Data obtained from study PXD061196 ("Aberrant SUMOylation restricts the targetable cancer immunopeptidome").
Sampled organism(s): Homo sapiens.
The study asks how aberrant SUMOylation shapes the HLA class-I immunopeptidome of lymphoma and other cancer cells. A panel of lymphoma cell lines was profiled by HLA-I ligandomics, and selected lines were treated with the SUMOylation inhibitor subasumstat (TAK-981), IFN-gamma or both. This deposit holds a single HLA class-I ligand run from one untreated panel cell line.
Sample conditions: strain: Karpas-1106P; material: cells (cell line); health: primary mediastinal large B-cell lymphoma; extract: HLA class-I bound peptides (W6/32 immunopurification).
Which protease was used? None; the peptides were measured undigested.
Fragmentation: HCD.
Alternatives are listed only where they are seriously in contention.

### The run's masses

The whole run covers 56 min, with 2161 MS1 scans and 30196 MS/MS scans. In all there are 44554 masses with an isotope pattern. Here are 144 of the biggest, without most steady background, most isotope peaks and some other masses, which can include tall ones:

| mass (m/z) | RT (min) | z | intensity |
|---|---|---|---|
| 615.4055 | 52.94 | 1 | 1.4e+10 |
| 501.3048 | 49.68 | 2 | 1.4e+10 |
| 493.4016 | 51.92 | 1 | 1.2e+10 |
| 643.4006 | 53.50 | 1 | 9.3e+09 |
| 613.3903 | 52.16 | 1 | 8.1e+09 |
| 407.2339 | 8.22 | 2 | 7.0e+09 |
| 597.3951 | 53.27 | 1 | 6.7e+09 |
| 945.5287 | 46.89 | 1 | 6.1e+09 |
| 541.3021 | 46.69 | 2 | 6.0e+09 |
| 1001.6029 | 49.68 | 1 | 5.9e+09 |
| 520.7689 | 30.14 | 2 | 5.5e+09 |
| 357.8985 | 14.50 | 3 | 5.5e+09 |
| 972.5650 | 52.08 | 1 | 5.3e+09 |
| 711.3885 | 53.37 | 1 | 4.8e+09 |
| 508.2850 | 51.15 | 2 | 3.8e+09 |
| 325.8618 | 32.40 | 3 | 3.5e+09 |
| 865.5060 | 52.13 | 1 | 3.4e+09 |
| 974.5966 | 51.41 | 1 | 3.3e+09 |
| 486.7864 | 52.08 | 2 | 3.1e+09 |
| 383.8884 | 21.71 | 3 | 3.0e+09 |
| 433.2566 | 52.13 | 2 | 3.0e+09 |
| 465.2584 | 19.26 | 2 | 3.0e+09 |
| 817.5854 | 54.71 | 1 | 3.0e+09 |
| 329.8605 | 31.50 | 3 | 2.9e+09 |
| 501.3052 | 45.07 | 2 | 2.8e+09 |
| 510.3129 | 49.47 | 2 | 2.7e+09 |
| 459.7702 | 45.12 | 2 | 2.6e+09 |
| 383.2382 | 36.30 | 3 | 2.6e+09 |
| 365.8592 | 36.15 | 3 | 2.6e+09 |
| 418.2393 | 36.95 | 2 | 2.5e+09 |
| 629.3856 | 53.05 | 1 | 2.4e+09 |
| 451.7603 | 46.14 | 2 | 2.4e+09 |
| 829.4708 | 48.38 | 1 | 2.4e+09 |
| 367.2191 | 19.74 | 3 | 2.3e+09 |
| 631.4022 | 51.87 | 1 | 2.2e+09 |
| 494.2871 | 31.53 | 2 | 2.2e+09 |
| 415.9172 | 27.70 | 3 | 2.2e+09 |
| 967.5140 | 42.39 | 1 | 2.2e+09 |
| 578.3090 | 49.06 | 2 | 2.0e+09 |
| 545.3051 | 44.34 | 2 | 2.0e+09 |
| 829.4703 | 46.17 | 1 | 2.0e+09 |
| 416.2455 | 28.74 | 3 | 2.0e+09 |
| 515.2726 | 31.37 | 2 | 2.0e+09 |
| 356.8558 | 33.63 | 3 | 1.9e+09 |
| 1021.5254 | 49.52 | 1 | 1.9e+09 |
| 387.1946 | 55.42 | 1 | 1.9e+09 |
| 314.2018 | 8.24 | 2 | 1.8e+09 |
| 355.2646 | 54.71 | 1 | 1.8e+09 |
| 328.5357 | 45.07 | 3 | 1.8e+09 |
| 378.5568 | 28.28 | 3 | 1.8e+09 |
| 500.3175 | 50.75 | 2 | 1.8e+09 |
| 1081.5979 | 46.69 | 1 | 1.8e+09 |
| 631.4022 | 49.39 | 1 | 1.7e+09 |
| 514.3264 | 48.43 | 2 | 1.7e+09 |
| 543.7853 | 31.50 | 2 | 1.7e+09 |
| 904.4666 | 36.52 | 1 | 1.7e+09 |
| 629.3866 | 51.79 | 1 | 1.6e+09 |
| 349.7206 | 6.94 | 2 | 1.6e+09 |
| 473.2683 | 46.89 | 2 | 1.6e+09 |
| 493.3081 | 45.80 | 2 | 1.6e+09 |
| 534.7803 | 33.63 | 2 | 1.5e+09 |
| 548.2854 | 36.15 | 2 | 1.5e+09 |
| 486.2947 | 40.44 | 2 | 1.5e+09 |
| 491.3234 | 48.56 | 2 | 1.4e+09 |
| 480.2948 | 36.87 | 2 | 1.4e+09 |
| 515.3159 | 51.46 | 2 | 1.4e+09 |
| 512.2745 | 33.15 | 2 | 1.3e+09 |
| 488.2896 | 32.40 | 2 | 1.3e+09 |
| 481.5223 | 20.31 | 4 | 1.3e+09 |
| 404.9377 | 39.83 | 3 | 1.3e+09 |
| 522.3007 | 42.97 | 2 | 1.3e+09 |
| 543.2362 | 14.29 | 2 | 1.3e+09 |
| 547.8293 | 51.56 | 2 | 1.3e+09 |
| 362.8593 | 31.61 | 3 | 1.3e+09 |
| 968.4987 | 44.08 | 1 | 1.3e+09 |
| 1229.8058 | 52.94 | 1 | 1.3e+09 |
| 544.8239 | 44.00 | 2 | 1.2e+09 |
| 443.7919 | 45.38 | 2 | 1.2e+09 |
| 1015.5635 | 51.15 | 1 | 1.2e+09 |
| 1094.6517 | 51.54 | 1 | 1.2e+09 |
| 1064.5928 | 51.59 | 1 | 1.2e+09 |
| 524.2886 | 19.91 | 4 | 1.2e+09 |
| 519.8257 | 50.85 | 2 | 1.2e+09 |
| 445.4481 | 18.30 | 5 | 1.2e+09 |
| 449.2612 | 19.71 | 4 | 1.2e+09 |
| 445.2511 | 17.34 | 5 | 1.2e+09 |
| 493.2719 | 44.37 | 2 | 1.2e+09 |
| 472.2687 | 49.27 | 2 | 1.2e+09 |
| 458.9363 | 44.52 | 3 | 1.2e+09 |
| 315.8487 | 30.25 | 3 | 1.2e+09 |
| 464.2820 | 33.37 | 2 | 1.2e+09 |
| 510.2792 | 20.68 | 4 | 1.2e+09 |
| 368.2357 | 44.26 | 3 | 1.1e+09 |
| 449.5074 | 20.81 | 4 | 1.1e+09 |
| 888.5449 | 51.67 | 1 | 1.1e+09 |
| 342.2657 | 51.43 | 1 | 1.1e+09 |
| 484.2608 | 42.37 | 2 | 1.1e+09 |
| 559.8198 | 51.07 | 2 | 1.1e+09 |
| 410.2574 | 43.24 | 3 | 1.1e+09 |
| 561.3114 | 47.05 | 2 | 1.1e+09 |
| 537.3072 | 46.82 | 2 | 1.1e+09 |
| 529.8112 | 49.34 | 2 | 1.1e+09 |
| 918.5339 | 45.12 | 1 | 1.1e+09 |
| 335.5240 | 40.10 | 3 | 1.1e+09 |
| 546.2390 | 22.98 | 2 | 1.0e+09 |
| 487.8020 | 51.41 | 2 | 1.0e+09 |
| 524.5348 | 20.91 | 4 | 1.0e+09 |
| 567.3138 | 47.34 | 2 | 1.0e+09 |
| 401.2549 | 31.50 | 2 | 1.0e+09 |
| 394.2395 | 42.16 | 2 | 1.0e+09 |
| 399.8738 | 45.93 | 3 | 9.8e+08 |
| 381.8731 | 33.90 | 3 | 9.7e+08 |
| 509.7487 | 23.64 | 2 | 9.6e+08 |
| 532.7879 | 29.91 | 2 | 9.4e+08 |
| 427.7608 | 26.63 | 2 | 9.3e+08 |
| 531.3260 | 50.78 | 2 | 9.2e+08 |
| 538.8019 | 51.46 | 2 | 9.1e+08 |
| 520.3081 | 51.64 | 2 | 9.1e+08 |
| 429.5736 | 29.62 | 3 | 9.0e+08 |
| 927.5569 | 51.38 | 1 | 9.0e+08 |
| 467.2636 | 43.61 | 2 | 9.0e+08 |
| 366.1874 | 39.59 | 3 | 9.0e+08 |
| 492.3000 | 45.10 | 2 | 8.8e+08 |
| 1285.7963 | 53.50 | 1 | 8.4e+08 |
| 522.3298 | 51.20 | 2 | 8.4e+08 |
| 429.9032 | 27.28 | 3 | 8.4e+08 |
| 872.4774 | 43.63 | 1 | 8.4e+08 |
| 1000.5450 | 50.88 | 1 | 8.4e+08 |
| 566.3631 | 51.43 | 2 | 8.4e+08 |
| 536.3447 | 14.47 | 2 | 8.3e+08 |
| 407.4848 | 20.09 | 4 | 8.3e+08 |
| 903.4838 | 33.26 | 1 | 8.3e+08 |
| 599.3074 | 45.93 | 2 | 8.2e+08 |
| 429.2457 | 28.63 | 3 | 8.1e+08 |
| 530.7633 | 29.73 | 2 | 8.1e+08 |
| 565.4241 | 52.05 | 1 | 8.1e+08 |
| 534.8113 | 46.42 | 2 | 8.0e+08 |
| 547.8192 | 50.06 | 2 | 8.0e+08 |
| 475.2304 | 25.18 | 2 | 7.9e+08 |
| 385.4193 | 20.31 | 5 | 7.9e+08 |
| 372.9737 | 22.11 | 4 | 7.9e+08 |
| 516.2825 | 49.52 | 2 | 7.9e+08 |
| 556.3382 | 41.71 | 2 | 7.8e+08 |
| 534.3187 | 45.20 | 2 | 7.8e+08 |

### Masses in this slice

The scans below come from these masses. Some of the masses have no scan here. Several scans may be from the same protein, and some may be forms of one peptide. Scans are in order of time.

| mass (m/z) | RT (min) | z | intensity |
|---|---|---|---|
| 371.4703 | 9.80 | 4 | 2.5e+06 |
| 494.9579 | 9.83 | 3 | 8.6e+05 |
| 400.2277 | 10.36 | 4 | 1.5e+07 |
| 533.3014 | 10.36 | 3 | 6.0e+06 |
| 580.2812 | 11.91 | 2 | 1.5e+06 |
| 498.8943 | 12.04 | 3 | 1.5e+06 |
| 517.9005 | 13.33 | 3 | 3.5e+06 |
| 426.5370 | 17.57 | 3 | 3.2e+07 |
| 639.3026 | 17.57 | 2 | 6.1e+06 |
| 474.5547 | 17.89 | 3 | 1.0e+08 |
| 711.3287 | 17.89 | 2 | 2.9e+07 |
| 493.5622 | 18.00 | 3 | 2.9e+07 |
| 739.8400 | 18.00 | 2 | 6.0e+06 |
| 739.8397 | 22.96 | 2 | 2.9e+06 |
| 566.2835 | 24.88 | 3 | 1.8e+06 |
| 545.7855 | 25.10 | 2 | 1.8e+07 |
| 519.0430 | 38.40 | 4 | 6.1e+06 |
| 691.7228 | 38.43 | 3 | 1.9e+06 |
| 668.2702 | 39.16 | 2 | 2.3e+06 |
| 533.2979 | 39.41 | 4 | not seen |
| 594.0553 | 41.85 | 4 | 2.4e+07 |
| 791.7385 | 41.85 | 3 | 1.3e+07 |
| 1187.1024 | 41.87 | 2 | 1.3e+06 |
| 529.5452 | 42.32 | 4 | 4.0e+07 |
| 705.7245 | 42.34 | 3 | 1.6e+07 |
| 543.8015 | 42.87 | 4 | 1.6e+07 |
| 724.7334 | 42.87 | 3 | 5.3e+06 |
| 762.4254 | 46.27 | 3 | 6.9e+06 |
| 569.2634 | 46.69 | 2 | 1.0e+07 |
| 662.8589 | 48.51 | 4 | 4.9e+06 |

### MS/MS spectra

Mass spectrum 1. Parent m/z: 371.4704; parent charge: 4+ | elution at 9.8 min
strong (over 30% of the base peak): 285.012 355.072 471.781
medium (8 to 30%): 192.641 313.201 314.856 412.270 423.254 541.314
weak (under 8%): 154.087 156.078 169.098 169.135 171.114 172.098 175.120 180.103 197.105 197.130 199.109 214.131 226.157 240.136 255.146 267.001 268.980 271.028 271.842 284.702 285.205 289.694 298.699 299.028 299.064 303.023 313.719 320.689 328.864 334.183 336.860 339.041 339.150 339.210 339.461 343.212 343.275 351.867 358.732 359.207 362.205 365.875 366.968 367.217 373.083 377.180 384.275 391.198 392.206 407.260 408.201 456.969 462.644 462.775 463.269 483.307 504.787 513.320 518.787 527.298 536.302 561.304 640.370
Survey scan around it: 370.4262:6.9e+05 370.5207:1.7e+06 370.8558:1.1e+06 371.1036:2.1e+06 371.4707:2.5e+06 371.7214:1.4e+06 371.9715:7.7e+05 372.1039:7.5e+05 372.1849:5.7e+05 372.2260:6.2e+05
Ions assigned:
ion	m/z
y3 +SRE	391.198
y5 +AV	561.304
y6^2 +R	359.207
y7^2 +K	423.254
y8^2 +P	471.781
y8^3	314.856
y9^2 +E	536.302
b2 +GR	214.131
b3 +V	313.201
b4 +V	412.270
b5 +E	541.314
y8-18^2	462.775
y8-17^2	463.269
y9-18^2	527.298
b2-17	197.105
a3	285.205
a4	384.275
a5	513.320
p-18^4	366.968
p-17^4	367.217
int(VSR)	343.212
Possible sequences:
1. GRVVEPKRAVSRE [very high, 99%]

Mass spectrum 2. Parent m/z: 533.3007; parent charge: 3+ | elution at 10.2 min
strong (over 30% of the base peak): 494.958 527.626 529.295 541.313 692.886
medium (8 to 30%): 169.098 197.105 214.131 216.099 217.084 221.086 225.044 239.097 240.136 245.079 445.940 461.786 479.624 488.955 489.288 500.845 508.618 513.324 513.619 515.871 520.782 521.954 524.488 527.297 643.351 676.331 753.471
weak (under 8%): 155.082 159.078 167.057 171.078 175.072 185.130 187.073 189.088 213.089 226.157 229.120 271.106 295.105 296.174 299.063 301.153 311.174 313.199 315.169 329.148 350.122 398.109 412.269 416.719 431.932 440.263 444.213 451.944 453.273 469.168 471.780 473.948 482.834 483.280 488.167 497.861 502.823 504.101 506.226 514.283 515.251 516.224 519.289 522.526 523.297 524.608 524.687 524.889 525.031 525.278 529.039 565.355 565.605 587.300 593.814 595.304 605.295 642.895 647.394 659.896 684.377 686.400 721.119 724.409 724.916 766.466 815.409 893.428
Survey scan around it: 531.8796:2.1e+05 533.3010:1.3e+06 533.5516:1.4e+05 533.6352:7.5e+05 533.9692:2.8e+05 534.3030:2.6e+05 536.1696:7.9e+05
Compared with scan 1, this peptide measures about 115.03 Da heavier. The peaks in common include scan 1's b2, b3, b4 and b5. Shifted by that mass, divided by the ion's charge: scan 1's y3 to 506.226 (y4 here), y5 to 676.331 (y6 here), y6^2 to 416.719 (y7^2 here), y8^2 to 529.295 (y9^2 here), y9^2 to 593.814 (y10^2 here).
Ions assigned:
ion	m/z
y4	506.226
y5 +V	605.295
y6 +A	676.331
y7^2 +R	416.719
y9^2 +PK	529.295
y10^2 +E	593.814
y11^2 +V	643.351
y12^2 +V	692.886
b2 +GR	214.131
b3 +V	313.199
b4 +V	412.269
b5 +E	541.313
b7 +PK	766.466
b8^2 +R	461.786
y2-18	245.079
y7-17	815.409
y9-17^2	520.782
y12-17^2	684.377
b2-17	197.105
b3-17	296.174
b5-18	523.297
b6-17^2	311.174
b8-17^2	453.273
b12-17^2	659.896
b13-17^2	724.409
p-18^3	527.297
p-17^3	527.626
int(PK)	226.157
int(VE)	229.120
b13-17^2 iso1	724.916
Possible sequences:
1. GRVVEPKRAVSRED [very high, 99%]

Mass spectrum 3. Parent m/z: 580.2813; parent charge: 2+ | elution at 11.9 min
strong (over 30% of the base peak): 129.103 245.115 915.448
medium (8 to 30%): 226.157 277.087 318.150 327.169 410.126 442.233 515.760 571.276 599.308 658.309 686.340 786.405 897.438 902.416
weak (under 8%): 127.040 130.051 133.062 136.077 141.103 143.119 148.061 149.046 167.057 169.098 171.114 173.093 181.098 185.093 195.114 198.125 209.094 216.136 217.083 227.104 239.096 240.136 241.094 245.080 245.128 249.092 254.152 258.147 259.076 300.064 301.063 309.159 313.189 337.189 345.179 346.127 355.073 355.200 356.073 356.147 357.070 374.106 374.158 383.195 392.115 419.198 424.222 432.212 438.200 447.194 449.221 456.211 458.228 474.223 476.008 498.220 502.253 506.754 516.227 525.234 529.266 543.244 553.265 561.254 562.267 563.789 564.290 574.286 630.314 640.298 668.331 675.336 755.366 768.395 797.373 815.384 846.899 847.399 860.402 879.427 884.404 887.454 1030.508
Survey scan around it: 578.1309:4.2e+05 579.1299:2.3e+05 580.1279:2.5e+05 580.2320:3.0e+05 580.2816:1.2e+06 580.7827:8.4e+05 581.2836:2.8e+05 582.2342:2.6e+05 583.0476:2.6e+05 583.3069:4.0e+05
Ions assigned:
ion	m/z
y1 +E	148.061
y2 +P	245.115
y3 +E	374.158
y4 +K	502.253
y5 +P	599.308
y6 +S	686.340
y7 +E	815.384
y8 +S	902.416
y9 +K	1030.508
y9^2	515.760
b1 +[Acetyl]-S	130.051
b2 +K	258.147
b3 +S	345.179
b4 +E	474.223
b5 +S	561.254
b6 +P	658.309
b7 +K	786.405
b8 +E	915.448
b8^2	458.228
b9^2 +P	506.754
y2-18	227.104
y3-18	356.147
y6-18	668.331
y7-18	797.373
y8-18	884.404
b2-18	240.136
b3-18	327.169
b4-18	456.211
b5-18	543.244
b6-18	640.298
b7-18	768.395
b8-18	897.438
b8-18^2	449.221
a6	630.314
a8	887.454
p-18^2	571.276
int(SP)	185.093
int(KS-18)	198.125
int(KS)	216.136
int(SE)	217.083
int(PK)	226.157
int(SPK)	313.189
int(PKE-18)	337.189
int(PKE)	355.200
int(KSES)	432.212
int(ESPK)	442.233
Possible sequences:
1. [Acetyl]-SKSESPKEPE [very high, 99%]

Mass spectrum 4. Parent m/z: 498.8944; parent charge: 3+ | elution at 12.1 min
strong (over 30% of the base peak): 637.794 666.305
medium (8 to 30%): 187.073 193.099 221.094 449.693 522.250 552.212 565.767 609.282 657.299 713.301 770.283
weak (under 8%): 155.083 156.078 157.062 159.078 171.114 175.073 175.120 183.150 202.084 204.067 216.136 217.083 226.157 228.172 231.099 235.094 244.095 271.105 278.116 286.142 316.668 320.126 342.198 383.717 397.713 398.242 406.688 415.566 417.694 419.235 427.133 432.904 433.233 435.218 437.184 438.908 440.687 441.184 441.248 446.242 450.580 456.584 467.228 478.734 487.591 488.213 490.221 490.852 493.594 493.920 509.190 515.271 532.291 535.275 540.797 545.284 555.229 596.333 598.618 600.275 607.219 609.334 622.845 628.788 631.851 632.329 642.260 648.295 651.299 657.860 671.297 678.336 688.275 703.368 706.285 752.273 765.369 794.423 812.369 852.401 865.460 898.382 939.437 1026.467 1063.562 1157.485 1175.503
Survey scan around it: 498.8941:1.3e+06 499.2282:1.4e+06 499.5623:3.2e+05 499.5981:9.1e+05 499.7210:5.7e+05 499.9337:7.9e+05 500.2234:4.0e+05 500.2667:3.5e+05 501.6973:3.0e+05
Ions assigned:
ion	m/z
y1 +R	175.120
y8^2	435.218
y9^2 +S	478.734
y10^2 +S	522.250
y11^2 +S	565.767
y12^2 +S	609.282
y13^2 +G	637.794
y14^2 +G	666.305
b2 +YG	221.094
b3 +G	278.116
y5-17	515.271
y6-17	678.336
y7-17	765.369
y8-17	852.401
y9-17	939.437
y10-17	1026.467
y12-18^2	600.275
y13-18^2	628.788
y14-18^2	657.299
a2	193.099
int(SS-18)	157.062
int(SS)	175.073
int(GGS)	202.084
Possible sequences:
1. YGGSSSSSSYGSGRR [very high, 99%]

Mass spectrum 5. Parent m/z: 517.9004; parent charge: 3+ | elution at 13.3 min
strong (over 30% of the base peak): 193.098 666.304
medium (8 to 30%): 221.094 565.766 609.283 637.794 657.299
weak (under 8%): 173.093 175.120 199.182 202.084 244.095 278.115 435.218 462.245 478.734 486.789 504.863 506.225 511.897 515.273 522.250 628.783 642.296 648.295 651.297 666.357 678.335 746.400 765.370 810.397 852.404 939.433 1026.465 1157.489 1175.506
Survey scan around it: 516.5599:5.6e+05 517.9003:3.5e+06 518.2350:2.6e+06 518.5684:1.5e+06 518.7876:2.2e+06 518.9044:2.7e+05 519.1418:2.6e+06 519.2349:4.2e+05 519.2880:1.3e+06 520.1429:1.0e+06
Relative to scan 4, the neutral mass is about 57.02 Da heavier. The peaks in common include scan 4's y1, y8^2, y9^2, y10^2, y11^2, y12^2, y13^2 and y14^2. Shifted by that mass: that scan's b2 to 278.115 (b3 here).
Ions assigned:
ion	m/z
y1 +R	175.120
y8^2	435.218
y9^2 +S	478.734
y10^2 +S	522.250
y11^2 +S	565.766
y12^2 +S	609.283
y13^2 +G	637.794
y14^2 +G	666.304
b2 +GY	221.094
b3 +G	278.115
y5-17	515.273
y6-17	678.335
y7-17	765.370
y8-17	852.404
y9-17	939.433
y10-17	1026.465
y13-18^2	628.783
y14-18^2	657.299
a2	193.098
p-18^3	511.897
int(GGS)	202.084
Possible sequences:
1. GYGGSSSSSSYGSGRR [very high, 99%]

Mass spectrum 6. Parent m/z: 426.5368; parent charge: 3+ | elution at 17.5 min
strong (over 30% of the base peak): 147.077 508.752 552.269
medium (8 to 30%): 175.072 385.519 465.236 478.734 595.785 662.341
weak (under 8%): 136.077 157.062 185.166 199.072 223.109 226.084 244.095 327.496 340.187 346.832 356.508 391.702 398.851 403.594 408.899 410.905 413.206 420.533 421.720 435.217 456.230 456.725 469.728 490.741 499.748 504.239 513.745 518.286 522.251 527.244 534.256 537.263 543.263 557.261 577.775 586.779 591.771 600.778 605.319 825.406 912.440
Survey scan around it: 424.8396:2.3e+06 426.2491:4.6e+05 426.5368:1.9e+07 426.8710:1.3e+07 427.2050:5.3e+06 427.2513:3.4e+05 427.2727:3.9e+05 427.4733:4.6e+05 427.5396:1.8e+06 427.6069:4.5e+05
Ions assigned:
ion	m/z
y6^2	340.187
y7^2 +Y	421.720
y8^2 +S	465.236
y9^2 +S	508.752
y10^2 +S	552.269
y11^2 +S	595.785
b2 +SS	175.072
y4-17	518.286
y5-17	605.319
y6-17	662.341
y7-17	825.406
y7-17^2	413.206
y8-17	912.440
y8-18^2	456.230
y8-17^2	456.725
y9-18^2	499.748
y10-18^2	543.263
y11-18^2	586.779
b2-18	157.062
b3-18	244.095
a2	147.077
p-18^3	420.533
imm. Y	136.077
Possible sequences:
1. SSSSSYGSGRRF [very high, 99%]

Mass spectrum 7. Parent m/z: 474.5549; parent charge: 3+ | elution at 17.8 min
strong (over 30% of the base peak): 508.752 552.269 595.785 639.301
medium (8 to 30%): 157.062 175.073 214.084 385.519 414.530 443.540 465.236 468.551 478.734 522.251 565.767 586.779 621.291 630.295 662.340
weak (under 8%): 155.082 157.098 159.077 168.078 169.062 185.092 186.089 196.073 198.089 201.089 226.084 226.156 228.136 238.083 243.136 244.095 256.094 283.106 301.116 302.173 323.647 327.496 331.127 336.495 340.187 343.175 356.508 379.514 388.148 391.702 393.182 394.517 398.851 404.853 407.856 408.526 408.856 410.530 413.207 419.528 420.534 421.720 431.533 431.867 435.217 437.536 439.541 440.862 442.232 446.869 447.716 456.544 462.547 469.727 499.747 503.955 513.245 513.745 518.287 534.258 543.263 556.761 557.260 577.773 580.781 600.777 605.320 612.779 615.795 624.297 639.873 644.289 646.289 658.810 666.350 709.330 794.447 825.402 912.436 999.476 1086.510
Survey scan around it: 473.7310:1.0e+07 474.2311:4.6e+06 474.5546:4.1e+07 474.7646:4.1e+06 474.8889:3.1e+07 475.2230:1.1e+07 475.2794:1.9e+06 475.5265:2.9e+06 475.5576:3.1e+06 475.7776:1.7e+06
Against scan 6, this peptide measures about 144.05 Da heavier. Recurring here: scan 6's y6^2, y7^2, y8^2, y9^2, y10^2 and y11^2.
Ions assigned:
ion	m/z
y6^2	340.187
y7^2 +Y	421.720
y8^2 +S	465.236
y9^2 +S	508.752
y10^2 +S	552.269
y11^2 +S	595.785
y12^2 +S	639.301
y4-17	518.287
y5-17	605.320
y6-17	662.340
y7-17	825.402
y7-17^2	413.207
y8-17	912.436
y9-17	999.476
y9-18^2	499.747
y10-17	1086.510
y10-18^2	543.263
y11-18^2	586.779
y12-18^2	630.295
b3-18	214.084
b4-18	301.116
b5-18	388.148
p-18^3	468.551
int(SS-18)	157.062
int(SS)	175.073
Possible sequences:
1. GSSSSSSYGSGRRF [very high, 99%]

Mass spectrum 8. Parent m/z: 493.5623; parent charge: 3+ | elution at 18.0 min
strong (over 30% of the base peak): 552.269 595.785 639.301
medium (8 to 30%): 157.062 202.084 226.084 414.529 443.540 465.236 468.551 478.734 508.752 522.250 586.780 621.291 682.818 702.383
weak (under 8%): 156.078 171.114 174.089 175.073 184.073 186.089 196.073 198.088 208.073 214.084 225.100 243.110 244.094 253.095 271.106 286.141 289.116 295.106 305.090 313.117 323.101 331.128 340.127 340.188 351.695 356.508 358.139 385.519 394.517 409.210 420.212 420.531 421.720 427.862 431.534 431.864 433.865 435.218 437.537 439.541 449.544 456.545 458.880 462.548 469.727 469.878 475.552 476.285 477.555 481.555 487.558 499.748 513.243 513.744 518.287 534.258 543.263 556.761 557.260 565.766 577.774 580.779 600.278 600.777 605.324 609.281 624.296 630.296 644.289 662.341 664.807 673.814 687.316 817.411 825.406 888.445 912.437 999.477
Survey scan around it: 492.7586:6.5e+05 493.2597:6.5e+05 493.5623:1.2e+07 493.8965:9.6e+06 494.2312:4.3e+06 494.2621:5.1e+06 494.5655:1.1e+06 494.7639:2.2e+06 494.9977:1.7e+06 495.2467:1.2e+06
Relative to scan 7, this peptide measures about 57.02 Da heavier. Shared peaks include that scan's y6^2, y7^2, y8^2, y9^2, y10^2, y11^2 and y12^2.
Ions assigned:
ion	m/z
y6^2	340.188
y7^2 +Y	421.720
y8^2 +S	465.236
y9^2 +S	508.752
y10^2 +S	552.269
y11^2 +S	595.785
y12^2 +S	639.301
y13^2 +S	682.818
b3 +GGS	202.084
b4 +S	289.116
y4-17	518.287
y5-17	605.324
y6-17	662.341
y7-17	825.406
y8-17	912.437
y9-17	999.477
y9-18^2	499.748
y10-18^2	543.263
y11-18^2	586.780
y12-18^2	630.296
y13-18^2	673.814
b3-18	184.073
b4-18	271.106
b5-18	358.139
a3	174.089
p-18^3	487.558
int(SS-18)	157.062
int(SS)	175.073
Possible sequences:
1. GGSSSSSSYGSGRRF [very high, 99%]

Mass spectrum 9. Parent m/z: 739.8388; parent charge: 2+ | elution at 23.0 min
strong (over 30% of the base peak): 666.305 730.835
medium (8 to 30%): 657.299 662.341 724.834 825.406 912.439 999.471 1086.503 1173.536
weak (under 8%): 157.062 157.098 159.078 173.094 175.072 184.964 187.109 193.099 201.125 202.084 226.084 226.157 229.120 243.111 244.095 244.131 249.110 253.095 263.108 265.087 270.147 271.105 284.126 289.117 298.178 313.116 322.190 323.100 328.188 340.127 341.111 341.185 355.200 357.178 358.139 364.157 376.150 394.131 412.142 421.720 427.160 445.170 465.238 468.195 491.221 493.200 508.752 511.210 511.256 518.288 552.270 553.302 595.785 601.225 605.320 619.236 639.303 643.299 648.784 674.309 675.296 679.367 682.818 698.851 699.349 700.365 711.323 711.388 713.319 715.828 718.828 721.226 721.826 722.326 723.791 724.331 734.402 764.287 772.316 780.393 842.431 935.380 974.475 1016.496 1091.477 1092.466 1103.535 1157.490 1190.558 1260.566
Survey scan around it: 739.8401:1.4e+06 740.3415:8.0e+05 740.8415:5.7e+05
Same neutral mass as scan 8, in a different charge state, but 5 min later. Shared peaks include that scan's b4, y7^2, y8^2, y9^2, y10^2, y11^2, y12^2 and y13^2.
Ions assigned:
ion	m/z
y2 +RF	322.190
y6	679.367
y7 +Y	842.431
y7^2	421.720
y8^2 +S	465.238
y9 +S	1016.496
y9^2	508.752
y10 +S	1103.535
y10^2	552.270
y11 +S	1190.558
y11^2	595.785
y12^2 +S	639.303
y13^2 +S	682.818
y14^2 +G	711.323
b3 +GGS	202.084
b4 +S	289.117
b5 +S	376.150
b13	1157.490
b14^2 +R	657.299
y4-17	518.288
y5-17	605.320
y6-17	662.341
y7-17	825.406
y8-17	912.439
y9-17	999.471
y10-17	1086.503
y11-17	1173.536
y12-17	1260.566
y13-17^2	674.309
b4-18	271.105
b5-18	358.139
b6-18	445.170
b8-18	619.236
b14-17^2	648.784
p-18^2	730.835
Possible sequences:
1. GGSSSSSSYGSGRRF [very high, 99%]

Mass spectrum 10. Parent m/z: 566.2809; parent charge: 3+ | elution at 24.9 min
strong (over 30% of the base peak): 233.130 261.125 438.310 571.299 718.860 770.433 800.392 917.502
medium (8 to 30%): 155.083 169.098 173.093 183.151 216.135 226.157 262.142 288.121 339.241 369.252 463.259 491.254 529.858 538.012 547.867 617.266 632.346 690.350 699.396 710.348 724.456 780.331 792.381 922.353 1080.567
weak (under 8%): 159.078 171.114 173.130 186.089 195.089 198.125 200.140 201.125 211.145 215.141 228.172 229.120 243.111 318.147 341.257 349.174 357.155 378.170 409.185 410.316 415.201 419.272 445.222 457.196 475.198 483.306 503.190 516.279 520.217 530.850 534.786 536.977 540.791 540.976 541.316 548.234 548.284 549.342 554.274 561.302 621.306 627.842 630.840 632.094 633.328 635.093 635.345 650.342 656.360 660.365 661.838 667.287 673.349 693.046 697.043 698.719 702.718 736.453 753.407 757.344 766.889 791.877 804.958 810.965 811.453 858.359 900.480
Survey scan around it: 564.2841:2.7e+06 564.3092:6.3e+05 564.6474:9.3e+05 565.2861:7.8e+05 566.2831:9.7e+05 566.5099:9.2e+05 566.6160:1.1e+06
Ions assigned:
ion	m/z
y5	571.299
y6 +K	699.396
y7 +A	770.433
y8 +F	917.502
y9 +Y	1080.567
y9^2	540.791
y11^2 +GQ	633.328
y12^2 +G	661.838
y14^2 +GG	718.860
y15^2 +Y	800.392
b2 +PY	261.125
b3 +G	318.147
b8	780.331
b13^2	690.350
y2-18	186.089
y5-17	554.274
y7-17	753.407
y8-17	900.480
y14-17^2	710.348
y15-17^2	791.877
b2-18	243.111
b4-18	357.155
a2	233.130
int(AK)	200.140
int(KP)	226.157
y15-17^2 iso1	792.381
Possible sequences:
1. PYGGGGQYFAKPRNQG [very high, 99%]

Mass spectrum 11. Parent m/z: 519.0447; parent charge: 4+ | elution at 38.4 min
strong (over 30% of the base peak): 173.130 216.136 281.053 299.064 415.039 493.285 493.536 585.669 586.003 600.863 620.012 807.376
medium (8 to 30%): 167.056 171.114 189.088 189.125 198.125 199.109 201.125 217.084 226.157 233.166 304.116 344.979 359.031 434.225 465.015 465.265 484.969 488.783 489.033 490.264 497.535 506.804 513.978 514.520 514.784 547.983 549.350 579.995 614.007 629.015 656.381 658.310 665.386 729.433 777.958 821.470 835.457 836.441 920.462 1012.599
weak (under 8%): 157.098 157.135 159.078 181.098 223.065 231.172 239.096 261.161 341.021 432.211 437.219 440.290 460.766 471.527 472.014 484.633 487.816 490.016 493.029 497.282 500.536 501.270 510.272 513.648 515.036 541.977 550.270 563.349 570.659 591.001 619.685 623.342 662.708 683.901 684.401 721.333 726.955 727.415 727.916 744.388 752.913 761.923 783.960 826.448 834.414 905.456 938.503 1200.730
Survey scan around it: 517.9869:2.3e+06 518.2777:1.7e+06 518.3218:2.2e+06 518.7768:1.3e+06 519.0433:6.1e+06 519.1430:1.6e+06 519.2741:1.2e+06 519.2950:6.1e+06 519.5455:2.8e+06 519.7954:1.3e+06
Ions assigned:
ion	m/z
y2 +IG	189.125
y8^2	487.816
y10 +PE	1200.730
y10^2	600.863
y11^2 +E	665.386
y12^2 +K	729.433
y13^2 +P	777.958
y14^2 +S	821.470
y14^3	547.983
y15^3 +E	591.001
y16^3 +S	620.012
y17^3 +K	662.708
y17^4	497.282
b2 +SK	216.136
b4 +SE	432.211
b7 +SPK	744.388
b8^2 +E	437.219
b10^2 +PE	550.270
b15^3	579.995
b16^3 +F	629.015
y2-18	171.114
y11-18^2	656.381
b2-18	198.125
b2-17	199.109
p-17^4	514.784
int(SES)	304.116
y17^4 iso1	497.535
p-17^4 iso1	515.036
Possible sequences:
1. SKSESPKEPEQLRKLFIG [very high, 99%]

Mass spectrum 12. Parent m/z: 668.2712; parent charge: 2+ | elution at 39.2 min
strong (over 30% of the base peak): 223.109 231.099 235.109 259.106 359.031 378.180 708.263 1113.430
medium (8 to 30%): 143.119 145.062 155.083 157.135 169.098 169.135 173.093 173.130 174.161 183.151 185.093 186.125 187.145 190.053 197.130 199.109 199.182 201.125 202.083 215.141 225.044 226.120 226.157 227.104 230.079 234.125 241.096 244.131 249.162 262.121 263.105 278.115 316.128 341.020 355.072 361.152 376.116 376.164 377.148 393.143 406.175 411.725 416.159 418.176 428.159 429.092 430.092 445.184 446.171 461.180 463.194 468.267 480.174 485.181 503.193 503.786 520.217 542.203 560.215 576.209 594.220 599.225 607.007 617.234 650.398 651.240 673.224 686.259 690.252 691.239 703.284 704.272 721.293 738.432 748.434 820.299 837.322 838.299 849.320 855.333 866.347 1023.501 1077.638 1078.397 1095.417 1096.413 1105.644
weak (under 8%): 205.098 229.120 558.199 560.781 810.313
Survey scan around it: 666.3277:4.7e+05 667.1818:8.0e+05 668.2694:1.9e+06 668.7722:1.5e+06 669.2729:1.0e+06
Ions assigned:
ion	m/z
y2 +FG	223.109
b2 +GS	145.062
b3 +N	259.106
b4 +F	406.175
b5 +G	463.194
b6 +G	520.217
b9 +GGS	721.293
b12 +YND	1113.430
y2-18	205.098
y9-18	855.333
b3-18	241.096
b5-18	445.184
b5-17	446.171
b6-17	503.193
b7-17	560.215
b8-17	617.234
b9-18	703.284
b9-17	704.272
b10-18	866.347
b12-18	1095.417
b12-17	1096.413
a4	378.180
int(GGS)	202.083
int(FGG)	262.121
int(NFGG)	376.164
int(NDF)	377.148
int(YND)	393.143
int(SYND)	480.174
Possible sequences:
1. GSNFGGGGSYNDFG [very high, 99%]

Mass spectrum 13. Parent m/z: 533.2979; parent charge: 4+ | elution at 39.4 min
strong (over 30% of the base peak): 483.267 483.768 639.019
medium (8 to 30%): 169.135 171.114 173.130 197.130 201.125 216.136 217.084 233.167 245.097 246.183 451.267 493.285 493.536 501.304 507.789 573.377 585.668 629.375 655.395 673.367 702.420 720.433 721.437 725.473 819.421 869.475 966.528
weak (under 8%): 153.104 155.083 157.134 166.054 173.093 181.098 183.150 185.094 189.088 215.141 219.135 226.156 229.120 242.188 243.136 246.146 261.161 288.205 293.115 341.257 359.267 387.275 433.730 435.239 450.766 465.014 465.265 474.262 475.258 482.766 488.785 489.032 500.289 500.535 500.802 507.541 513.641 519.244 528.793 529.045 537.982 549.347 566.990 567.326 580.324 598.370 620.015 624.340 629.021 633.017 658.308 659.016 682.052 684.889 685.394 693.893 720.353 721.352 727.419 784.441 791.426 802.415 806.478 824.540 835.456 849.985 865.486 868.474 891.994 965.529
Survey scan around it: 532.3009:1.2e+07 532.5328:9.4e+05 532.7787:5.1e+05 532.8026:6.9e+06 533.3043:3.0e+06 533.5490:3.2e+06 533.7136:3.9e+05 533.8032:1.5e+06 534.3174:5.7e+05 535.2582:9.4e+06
Relative to scan 11, the neutral mass is about 57.01 Da heavier. The peaks in common include scan 11's b2 and b16^3. Shifted by that mass, divided by the ion's charge: scan 11's y10^2 to 629.375 (y11^2 here), y11^2 to 693.893 (y12^2 here), y13^2 to 806.478 (y14^2 here), y14^2 to 849.985 (y15^2 here), y14^3 to 566.990 (y15^3 here).
Ions assigned:
ion	m/z
y3 +IGG	246.146
y11^2	629.375
y12^2 +E	693.893
y14^2 +PK	806.478
y14^3	537.982
y15^2 +S	849.985
y15^3	566.990
y17^3 +SE	639.019
b2 +SK	216.136
b5 +SES	519.244
b15^2	869.475
b16^3 +F	629.021
y12-18^2	684.889
p-18^4	528.793
p-17^4	529.045
y15^3 iso1	567.326
y12-18^2 iso1	685.394
Possible sequences:
1. SKSESPKEPEQLRKLFIGG [high, 90%]

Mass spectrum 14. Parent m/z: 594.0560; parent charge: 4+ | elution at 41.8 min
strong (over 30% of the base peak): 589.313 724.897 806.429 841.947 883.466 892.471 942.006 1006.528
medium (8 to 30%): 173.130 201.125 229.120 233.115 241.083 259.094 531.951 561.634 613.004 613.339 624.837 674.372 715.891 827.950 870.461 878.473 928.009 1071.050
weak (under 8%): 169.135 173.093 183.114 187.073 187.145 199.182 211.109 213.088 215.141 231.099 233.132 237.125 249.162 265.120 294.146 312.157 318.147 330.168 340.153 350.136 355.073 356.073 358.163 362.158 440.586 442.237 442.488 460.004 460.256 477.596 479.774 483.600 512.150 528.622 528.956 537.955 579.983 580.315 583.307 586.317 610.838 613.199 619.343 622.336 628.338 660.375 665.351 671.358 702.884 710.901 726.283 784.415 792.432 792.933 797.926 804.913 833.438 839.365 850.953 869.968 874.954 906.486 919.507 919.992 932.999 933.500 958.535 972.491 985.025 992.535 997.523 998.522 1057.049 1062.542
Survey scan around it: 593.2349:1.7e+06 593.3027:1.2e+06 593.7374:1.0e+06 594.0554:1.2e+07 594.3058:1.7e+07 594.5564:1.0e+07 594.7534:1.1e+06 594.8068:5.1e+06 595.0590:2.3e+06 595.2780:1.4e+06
Ions assigned:
ion	m/z
y2 +VD	233.115
y3 +E	362.158
b11^2	624.837
b12^2 +V	674.372
b13^2 +T	724.897
b13^3	483.600
b14^2 +Y	806.429
b14^3	537.955
b15^2 +A	841.947
b15^3	561.634
b16^2 +T	892.471
b17^2 +V	942.006
b17^3	628.338
b18^2 +E	1006.528
b18^3	671.358
b19^2 +E	1071.050
b13-18^2	715.891
b15-17^2	833.438
b16-18^2	883.466
b17-18^2	932.999
b17-17^2	933.500
b18-18^2	997.523
b19-17^2	1062.542
int(AT)	173.093
int(VT-28)	173.130
int(VT-18)	183.114
int(VT)	201.125
int(VE-18)	211.109
int(VE)	229.120
int(EE-28)	231.099
int(TY-28)	237.125
int(EE-18)	241.083
int(EE)	259.094
int(TY)	265.120
int(TVE-18)	312.157
int(TVE)	330.168
int(VEE-18)	340.153
int(VEE)	358.163
Possible sequences:
1. PNTKRSRGFGFVTYATVEEVD [high, 90%]

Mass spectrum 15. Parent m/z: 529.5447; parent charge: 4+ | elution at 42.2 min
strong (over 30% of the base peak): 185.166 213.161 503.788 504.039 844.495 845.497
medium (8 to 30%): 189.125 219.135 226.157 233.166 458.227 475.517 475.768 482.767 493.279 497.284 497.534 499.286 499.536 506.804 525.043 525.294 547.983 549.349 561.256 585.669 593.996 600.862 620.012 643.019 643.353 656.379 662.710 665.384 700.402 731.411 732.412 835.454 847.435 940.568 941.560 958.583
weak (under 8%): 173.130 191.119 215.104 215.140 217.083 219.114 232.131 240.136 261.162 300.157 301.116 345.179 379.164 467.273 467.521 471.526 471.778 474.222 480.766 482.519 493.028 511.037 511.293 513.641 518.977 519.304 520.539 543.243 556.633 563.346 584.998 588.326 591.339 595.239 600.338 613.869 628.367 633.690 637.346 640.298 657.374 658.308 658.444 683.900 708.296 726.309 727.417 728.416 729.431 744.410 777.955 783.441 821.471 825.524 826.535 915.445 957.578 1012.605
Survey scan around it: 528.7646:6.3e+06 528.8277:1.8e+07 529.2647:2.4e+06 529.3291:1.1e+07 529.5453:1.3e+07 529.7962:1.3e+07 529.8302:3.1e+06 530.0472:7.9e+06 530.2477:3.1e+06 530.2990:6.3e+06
Against scan 11, this peptide measures about 42.00 Da heavier. The peaks in common include scan 11's y11^2, y12^2, y13^2, y14^2, y14^3, y16^3, y17^3 and y17^4. Shifted by that mass, divided by the ion's charge: scan 11's b4 to 474.222, b8^2 to 458.227, b15^3 to 593.996, b16^3 to 643.019.
Ions assigned:
ion	m/z
y2 +IG	189.125
y10^2	600.862
y11^2 +E	665.384
y12^2 +K	729.431
y13^2 +P	777.955
y13^3	518.977
y14^2 +S	821.471
y14^3	547.983
y16^3 +SE	620.012
y17^3 +K	662.710
y17^4	497.284
b3 +[Acetyl]-SKS	345.179
b4 +E	474.222
b5 +S	561.256
b6 +P	658.308
b8 +KE	915.445
b8^2	458.227
b15^3	593.996
b16^3 +F	643.019
y11-18^2	656.379
b2-18	240.136
b5-18	543.243
b6-18	640.298
p-18^4	525.043
p-17^4	525.294
y17^4 iso1	497.534
b16^3 iso1	643.353
Possible sequences:
1. [Acetyl]-SKSESPKEPEQLRKLFIG [very high, 99%]

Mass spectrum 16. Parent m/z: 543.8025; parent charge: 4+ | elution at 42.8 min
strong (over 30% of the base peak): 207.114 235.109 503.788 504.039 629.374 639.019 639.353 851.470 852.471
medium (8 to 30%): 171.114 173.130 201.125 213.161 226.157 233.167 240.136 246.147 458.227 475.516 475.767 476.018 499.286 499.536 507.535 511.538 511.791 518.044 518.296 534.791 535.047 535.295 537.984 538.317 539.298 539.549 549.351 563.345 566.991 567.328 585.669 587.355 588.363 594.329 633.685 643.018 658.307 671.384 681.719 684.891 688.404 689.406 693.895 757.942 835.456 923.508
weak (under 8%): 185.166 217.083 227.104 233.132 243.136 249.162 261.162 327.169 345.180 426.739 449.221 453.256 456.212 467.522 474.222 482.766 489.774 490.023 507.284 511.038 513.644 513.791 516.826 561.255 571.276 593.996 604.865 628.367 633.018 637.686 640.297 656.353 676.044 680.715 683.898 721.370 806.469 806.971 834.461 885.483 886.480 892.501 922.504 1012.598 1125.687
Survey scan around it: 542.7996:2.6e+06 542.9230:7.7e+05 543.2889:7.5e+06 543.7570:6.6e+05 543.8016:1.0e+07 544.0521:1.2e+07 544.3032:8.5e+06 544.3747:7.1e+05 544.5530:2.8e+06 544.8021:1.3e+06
Against scan 13, this peptide measures about 42.02 Da heavier. Shared peaks include that scan's y3, y11^2, y12^2, y14^2, y14^3, y15^3 and y17^3. Moved by the same mass, divided by the ion's charge: that scan's b5 to 561.255, b16^3 to 643.018.
Ions assigned:
ion	m/z
y3 +IGG	246.147
y11^2	629.374
y12^2 +E	693.895
y13^2 +K	757.942
y14^2 +P	806.469
y14^3	537.984
y15^3 +S	566.991
y17^3 +SE	639.019
y18^3 +K	681.719
y18^4	511.538
b3 +[Acetyl]-SKS	345.180
b4 +E	474.222
b5 +S	561.255
b6 +P	658.307
b8^2 +KE	458.227
b10^2 +PE	571.276
b15^3	593.996
b16^3 +F	643.018
b17^3 +I	680.715
y12-18^2	684.891
b2-18	240.136
b3-18	327.169
b4-18	456.212
b6-18	640.297
b8-18^2	449.221
p-18^4	539.298
p-17^4	539.549
y18^4 iso1	511.791
y14^3 iso1	538.317
y15^3 iso1	567.328
b15^3 iso1	594.329
y17^3 iso1	639.353
y14^2 iso1	806.971
Possible sequences:
1. [Acetyl]-SKSESPKEPEQLRKLFIGG [very high, 99%]

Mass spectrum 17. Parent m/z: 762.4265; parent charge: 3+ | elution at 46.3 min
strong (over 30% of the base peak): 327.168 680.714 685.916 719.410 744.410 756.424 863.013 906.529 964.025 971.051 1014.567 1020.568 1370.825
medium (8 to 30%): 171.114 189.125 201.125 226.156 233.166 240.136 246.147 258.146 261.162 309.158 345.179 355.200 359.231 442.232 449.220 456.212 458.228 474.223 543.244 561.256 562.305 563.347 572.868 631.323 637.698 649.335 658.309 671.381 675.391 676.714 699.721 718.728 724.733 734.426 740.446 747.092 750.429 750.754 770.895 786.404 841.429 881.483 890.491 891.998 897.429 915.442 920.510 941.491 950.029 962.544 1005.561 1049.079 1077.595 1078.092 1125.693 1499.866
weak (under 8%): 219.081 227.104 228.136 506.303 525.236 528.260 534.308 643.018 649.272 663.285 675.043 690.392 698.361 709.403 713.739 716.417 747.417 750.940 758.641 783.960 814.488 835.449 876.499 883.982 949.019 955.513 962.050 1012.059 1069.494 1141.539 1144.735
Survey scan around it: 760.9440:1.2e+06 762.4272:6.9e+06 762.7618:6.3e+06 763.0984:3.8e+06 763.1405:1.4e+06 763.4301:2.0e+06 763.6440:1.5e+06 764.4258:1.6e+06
Compared with scan 16, the neutral mass is about 113.08 Da heavier. The peaks in common include that scan's b3, b4, b5, b6 and b8^2. Shifted by that mass, divided by the ion's charge: that scan's y3 to 359.231 (y4 here), y11^2 to 685.916 (y12^2 here), y13^2 to 814.488 (y14^2 here), y14^2 to 863.013 (y15^2 here), y17^3 to 676.714 (y18^3 here).
Ions assigned:
ion	m/z
y2 +GL	189.125
y3 +G	246.147
y4 +I	359.231
y5 +F	506.303
y10	1144.735
y10^2	572.868
y12 +PE	1370.825
y12^2	685.916
y13 +E	1499.866
y14^2 +K	814.488
y15^2 +P	863.013
y16^2 +S	906.529
y17^2 +E	971.051
y18^2 +S	1014.567
y18^3	676.714
y19^3 +K	719.410
b2 +[Acetyl]-SK	258.146
b3 +S	345.179
b4 +E	474.223
b5 +S	561.256
b6 +P	658.309
b7 +K	786.404
b8 +E	915.442
b8^2	458.228
b10 +PE	1141.539
b15^2	890.491
b16^2 +F	964.025
b17^2 +I	1020.568
b18^2 +G	1049.079
b19^2 +G	1077.595
y2-18	171.114
y3-18	228.136
y17-18^2	962.050
y17-17^2	962.544
y18-18^2	1005.561
b2-18	240.136
b3-18	327.168
b4-18	456.212
b5-18	543.244
b8-18^2	449.220
b15-18^2	881.483
b16-17^2	955.513
b17-17^2	1012.059
p-18^3	756.424
int(PK)	226.156
int(EP)	227.104
int(LF-28)	233.166
int(LF)	261.162
int(PKE)	355.200
int(ESPK)	442.232
b19^2 iso1	1078.092
Possible sequences:
1. [Acetyl]-SKSESPKEPEQLRKLFIGGL [very high, 99%]

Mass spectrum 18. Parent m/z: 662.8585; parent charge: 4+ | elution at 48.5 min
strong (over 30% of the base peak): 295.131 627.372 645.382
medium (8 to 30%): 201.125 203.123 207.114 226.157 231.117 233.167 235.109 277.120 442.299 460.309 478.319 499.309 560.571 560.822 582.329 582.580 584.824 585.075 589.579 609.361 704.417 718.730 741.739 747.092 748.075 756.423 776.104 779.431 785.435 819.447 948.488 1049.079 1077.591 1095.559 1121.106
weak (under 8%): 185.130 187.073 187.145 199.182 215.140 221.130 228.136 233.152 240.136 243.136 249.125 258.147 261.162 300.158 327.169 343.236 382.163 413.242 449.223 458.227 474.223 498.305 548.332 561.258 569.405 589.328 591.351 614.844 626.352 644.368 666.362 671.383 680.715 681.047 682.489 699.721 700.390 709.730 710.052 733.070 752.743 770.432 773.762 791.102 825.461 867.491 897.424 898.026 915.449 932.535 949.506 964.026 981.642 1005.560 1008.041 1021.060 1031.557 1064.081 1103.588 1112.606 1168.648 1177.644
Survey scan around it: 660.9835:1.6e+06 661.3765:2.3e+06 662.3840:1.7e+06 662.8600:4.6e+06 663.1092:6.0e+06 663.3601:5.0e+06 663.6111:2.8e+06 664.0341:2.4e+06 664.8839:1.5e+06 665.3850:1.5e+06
Against scan 17, the neutral mass is about 363.15 Da heavier. The peaks in common include that scan's b2, b4, b5, b8, b8^2, b16^2, b18^2 and b19^2. Shifted by that mass, divided by the ion's charge: that scan's y12^2 to 867.491 (y15^2 here).
Ions assigned:
ion	m/z
y2 +FE	295.131
y3 +S	382.163
y15^2	867.491
b2 +[Acetyl]-SK	258.147
b4 +SE	474.223
b5 +S	561.258
b8 +PKE	915.449
b8^2	458.227
b16^2	964.026
b17^3 +I	680.715
b18^2 +G	1049.079
b18^3	699.721
b19^2 +G	1077.591
b19^3	718.730
b20^3 +L	756.423
b21^2 +S	1177.644
b21^3	785.435
y2-18	277.120
b2-18	240.136
b3-18	327.169
b8-18^2	449.223
b21-18^2	1168.648
int(IGG)	228.136
b17^3 iso1	681.047
Possible sequences:
1. [Acetyl]-SKSESPKEPEQLRKLFIGGLSFE [high, 90%]

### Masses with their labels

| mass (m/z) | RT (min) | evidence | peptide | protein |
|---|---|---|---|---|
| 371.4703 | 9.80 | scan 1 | GRVVEPKRAVSRE | HNRNPA1 (or a close relative) |
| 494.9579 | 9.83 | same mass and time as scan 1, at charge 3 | GRVVEPKRAVSRE | HNRNPA1 (or a close relative) |
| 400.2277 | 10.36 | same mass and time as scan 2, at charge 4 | GRVVEPKRAVSRED | HNRNPA1 (or a close relative) |
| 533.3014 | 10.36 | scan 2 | GRVVEPKRAVSRED | HNRNPA1 (or a close relative) |
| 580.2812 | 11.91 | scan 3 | [Acetyl]-SKSESPKEPE | HNRNPA1 (or a close relative) |
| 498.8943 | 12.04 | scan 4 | YGGSSSSSSYGSGRR | HNRNPA1 (or a close relative) |
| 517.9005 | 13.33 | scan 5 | GYGGSSSSSSYGSGRR | HNRNPA1 (or a close relative) |
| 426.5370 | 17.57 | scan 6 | SSSSSYGSGRRF | HNRNPA1 (or a close relative) |
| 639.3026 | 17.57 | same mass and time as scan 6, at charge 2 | SSSSSYGSGRRF | HNRNPA1 (or a close relative) |
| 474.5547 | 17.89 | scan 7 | GSSSSSSYGSGRRF | HNRNPA1 (or a close relative) |
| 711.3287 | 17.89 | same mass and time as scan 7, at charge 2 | GSSSSSSYGSGRRF | HNRNPA1 (or a close relative) |
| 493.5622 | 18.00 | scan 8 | GGSSSSSSYGSGRRF | HNRNPA1 (or a close relative) |
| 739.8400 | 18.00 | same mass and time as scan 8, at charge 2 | GGSSSSSSYGSGRRF | HNRNPA1 (or a close relative) |
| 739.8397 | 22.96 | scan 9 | GGSSSSSSYGSGRRF | HNRNPA1 (or a close relative) |
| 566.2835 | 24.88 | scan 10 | PYGGGGQYFAKPRNQG | HNRNPA1 |
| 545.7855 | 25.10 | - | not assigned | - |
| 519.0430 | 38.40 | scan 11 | SKSESPKEPEQLRKLFIG | HNRNPA1 (or a close relative) |
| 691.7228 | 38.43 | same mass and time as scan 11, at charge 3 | SKSESPKEPEQLRKLFIG | HNRNPA1 (or a close relative) |
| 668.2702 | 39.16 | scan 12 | GSNFGGGGSYNDFG | HNRNPA1 (or a close relative) |
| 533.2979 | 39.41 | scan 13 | SKSESPKEPEQLRKLFIGG | HNRNPA1 (or a close relative) |
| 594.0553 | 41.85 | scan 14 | PNTKRSRGFGFVTYATVEEVD | HNRNPA1 (or a close relative) |
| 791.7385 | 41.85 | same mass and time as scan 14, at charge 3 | PNTKRSRGFGFVTYATVEEVD | HNRNPA1 (or a close relative) |
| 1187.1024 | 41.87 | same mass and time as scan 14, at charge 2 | PNTKRSRGFGFVTYATVEEVD | HNRNPA1 (or a close relative) |
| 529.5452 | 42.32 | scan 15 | [Acetyl]-SKSESPKEPEQLRKLFIG | HNRNPA1 (or a close relative) |
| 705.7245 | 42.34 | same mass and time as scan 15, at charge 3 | [Acetyl]-SKSESPKEPEQLRKLFIG | HNRNPA1 (or a close relative) |
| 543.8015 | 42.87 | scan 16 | [Acetyl]-SKSESPKEPEQLRKLFIGG | HNRNPA1 (or a close relative) |
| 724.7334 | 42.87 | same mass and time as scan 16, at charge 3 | [Acetyl]-SKSESPKEPEQLRKLFIGG | HNRNPA1 (or a close relative) |
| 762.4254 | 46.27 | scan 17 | [Acetyl]-SKSESPKEPEQLRKLFIGGL | HNRNPA1 (or a close relative) |
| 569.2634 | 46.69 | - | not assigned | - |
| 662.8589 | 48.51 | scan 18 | [Acetyl]-SKSESPKEPEQLRKLFIGGLSFE | HNRNPA1 (or a close relative) |

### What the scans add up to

- Scans 1, 2, 3, 4, 5, 6, 7, 8, 9, 10, 11, 12, 13, 14, 15, 16, 17 and 18: 15 peptides of Heterogeneous nuclear ribonucleoprotein A1 (HNRNPA1, P09651). These scans cover residues 2-24, 49-69, 81-94, 303-316 and 340-372 of its 372 residues. 14 of the peptides could also come from a close relative.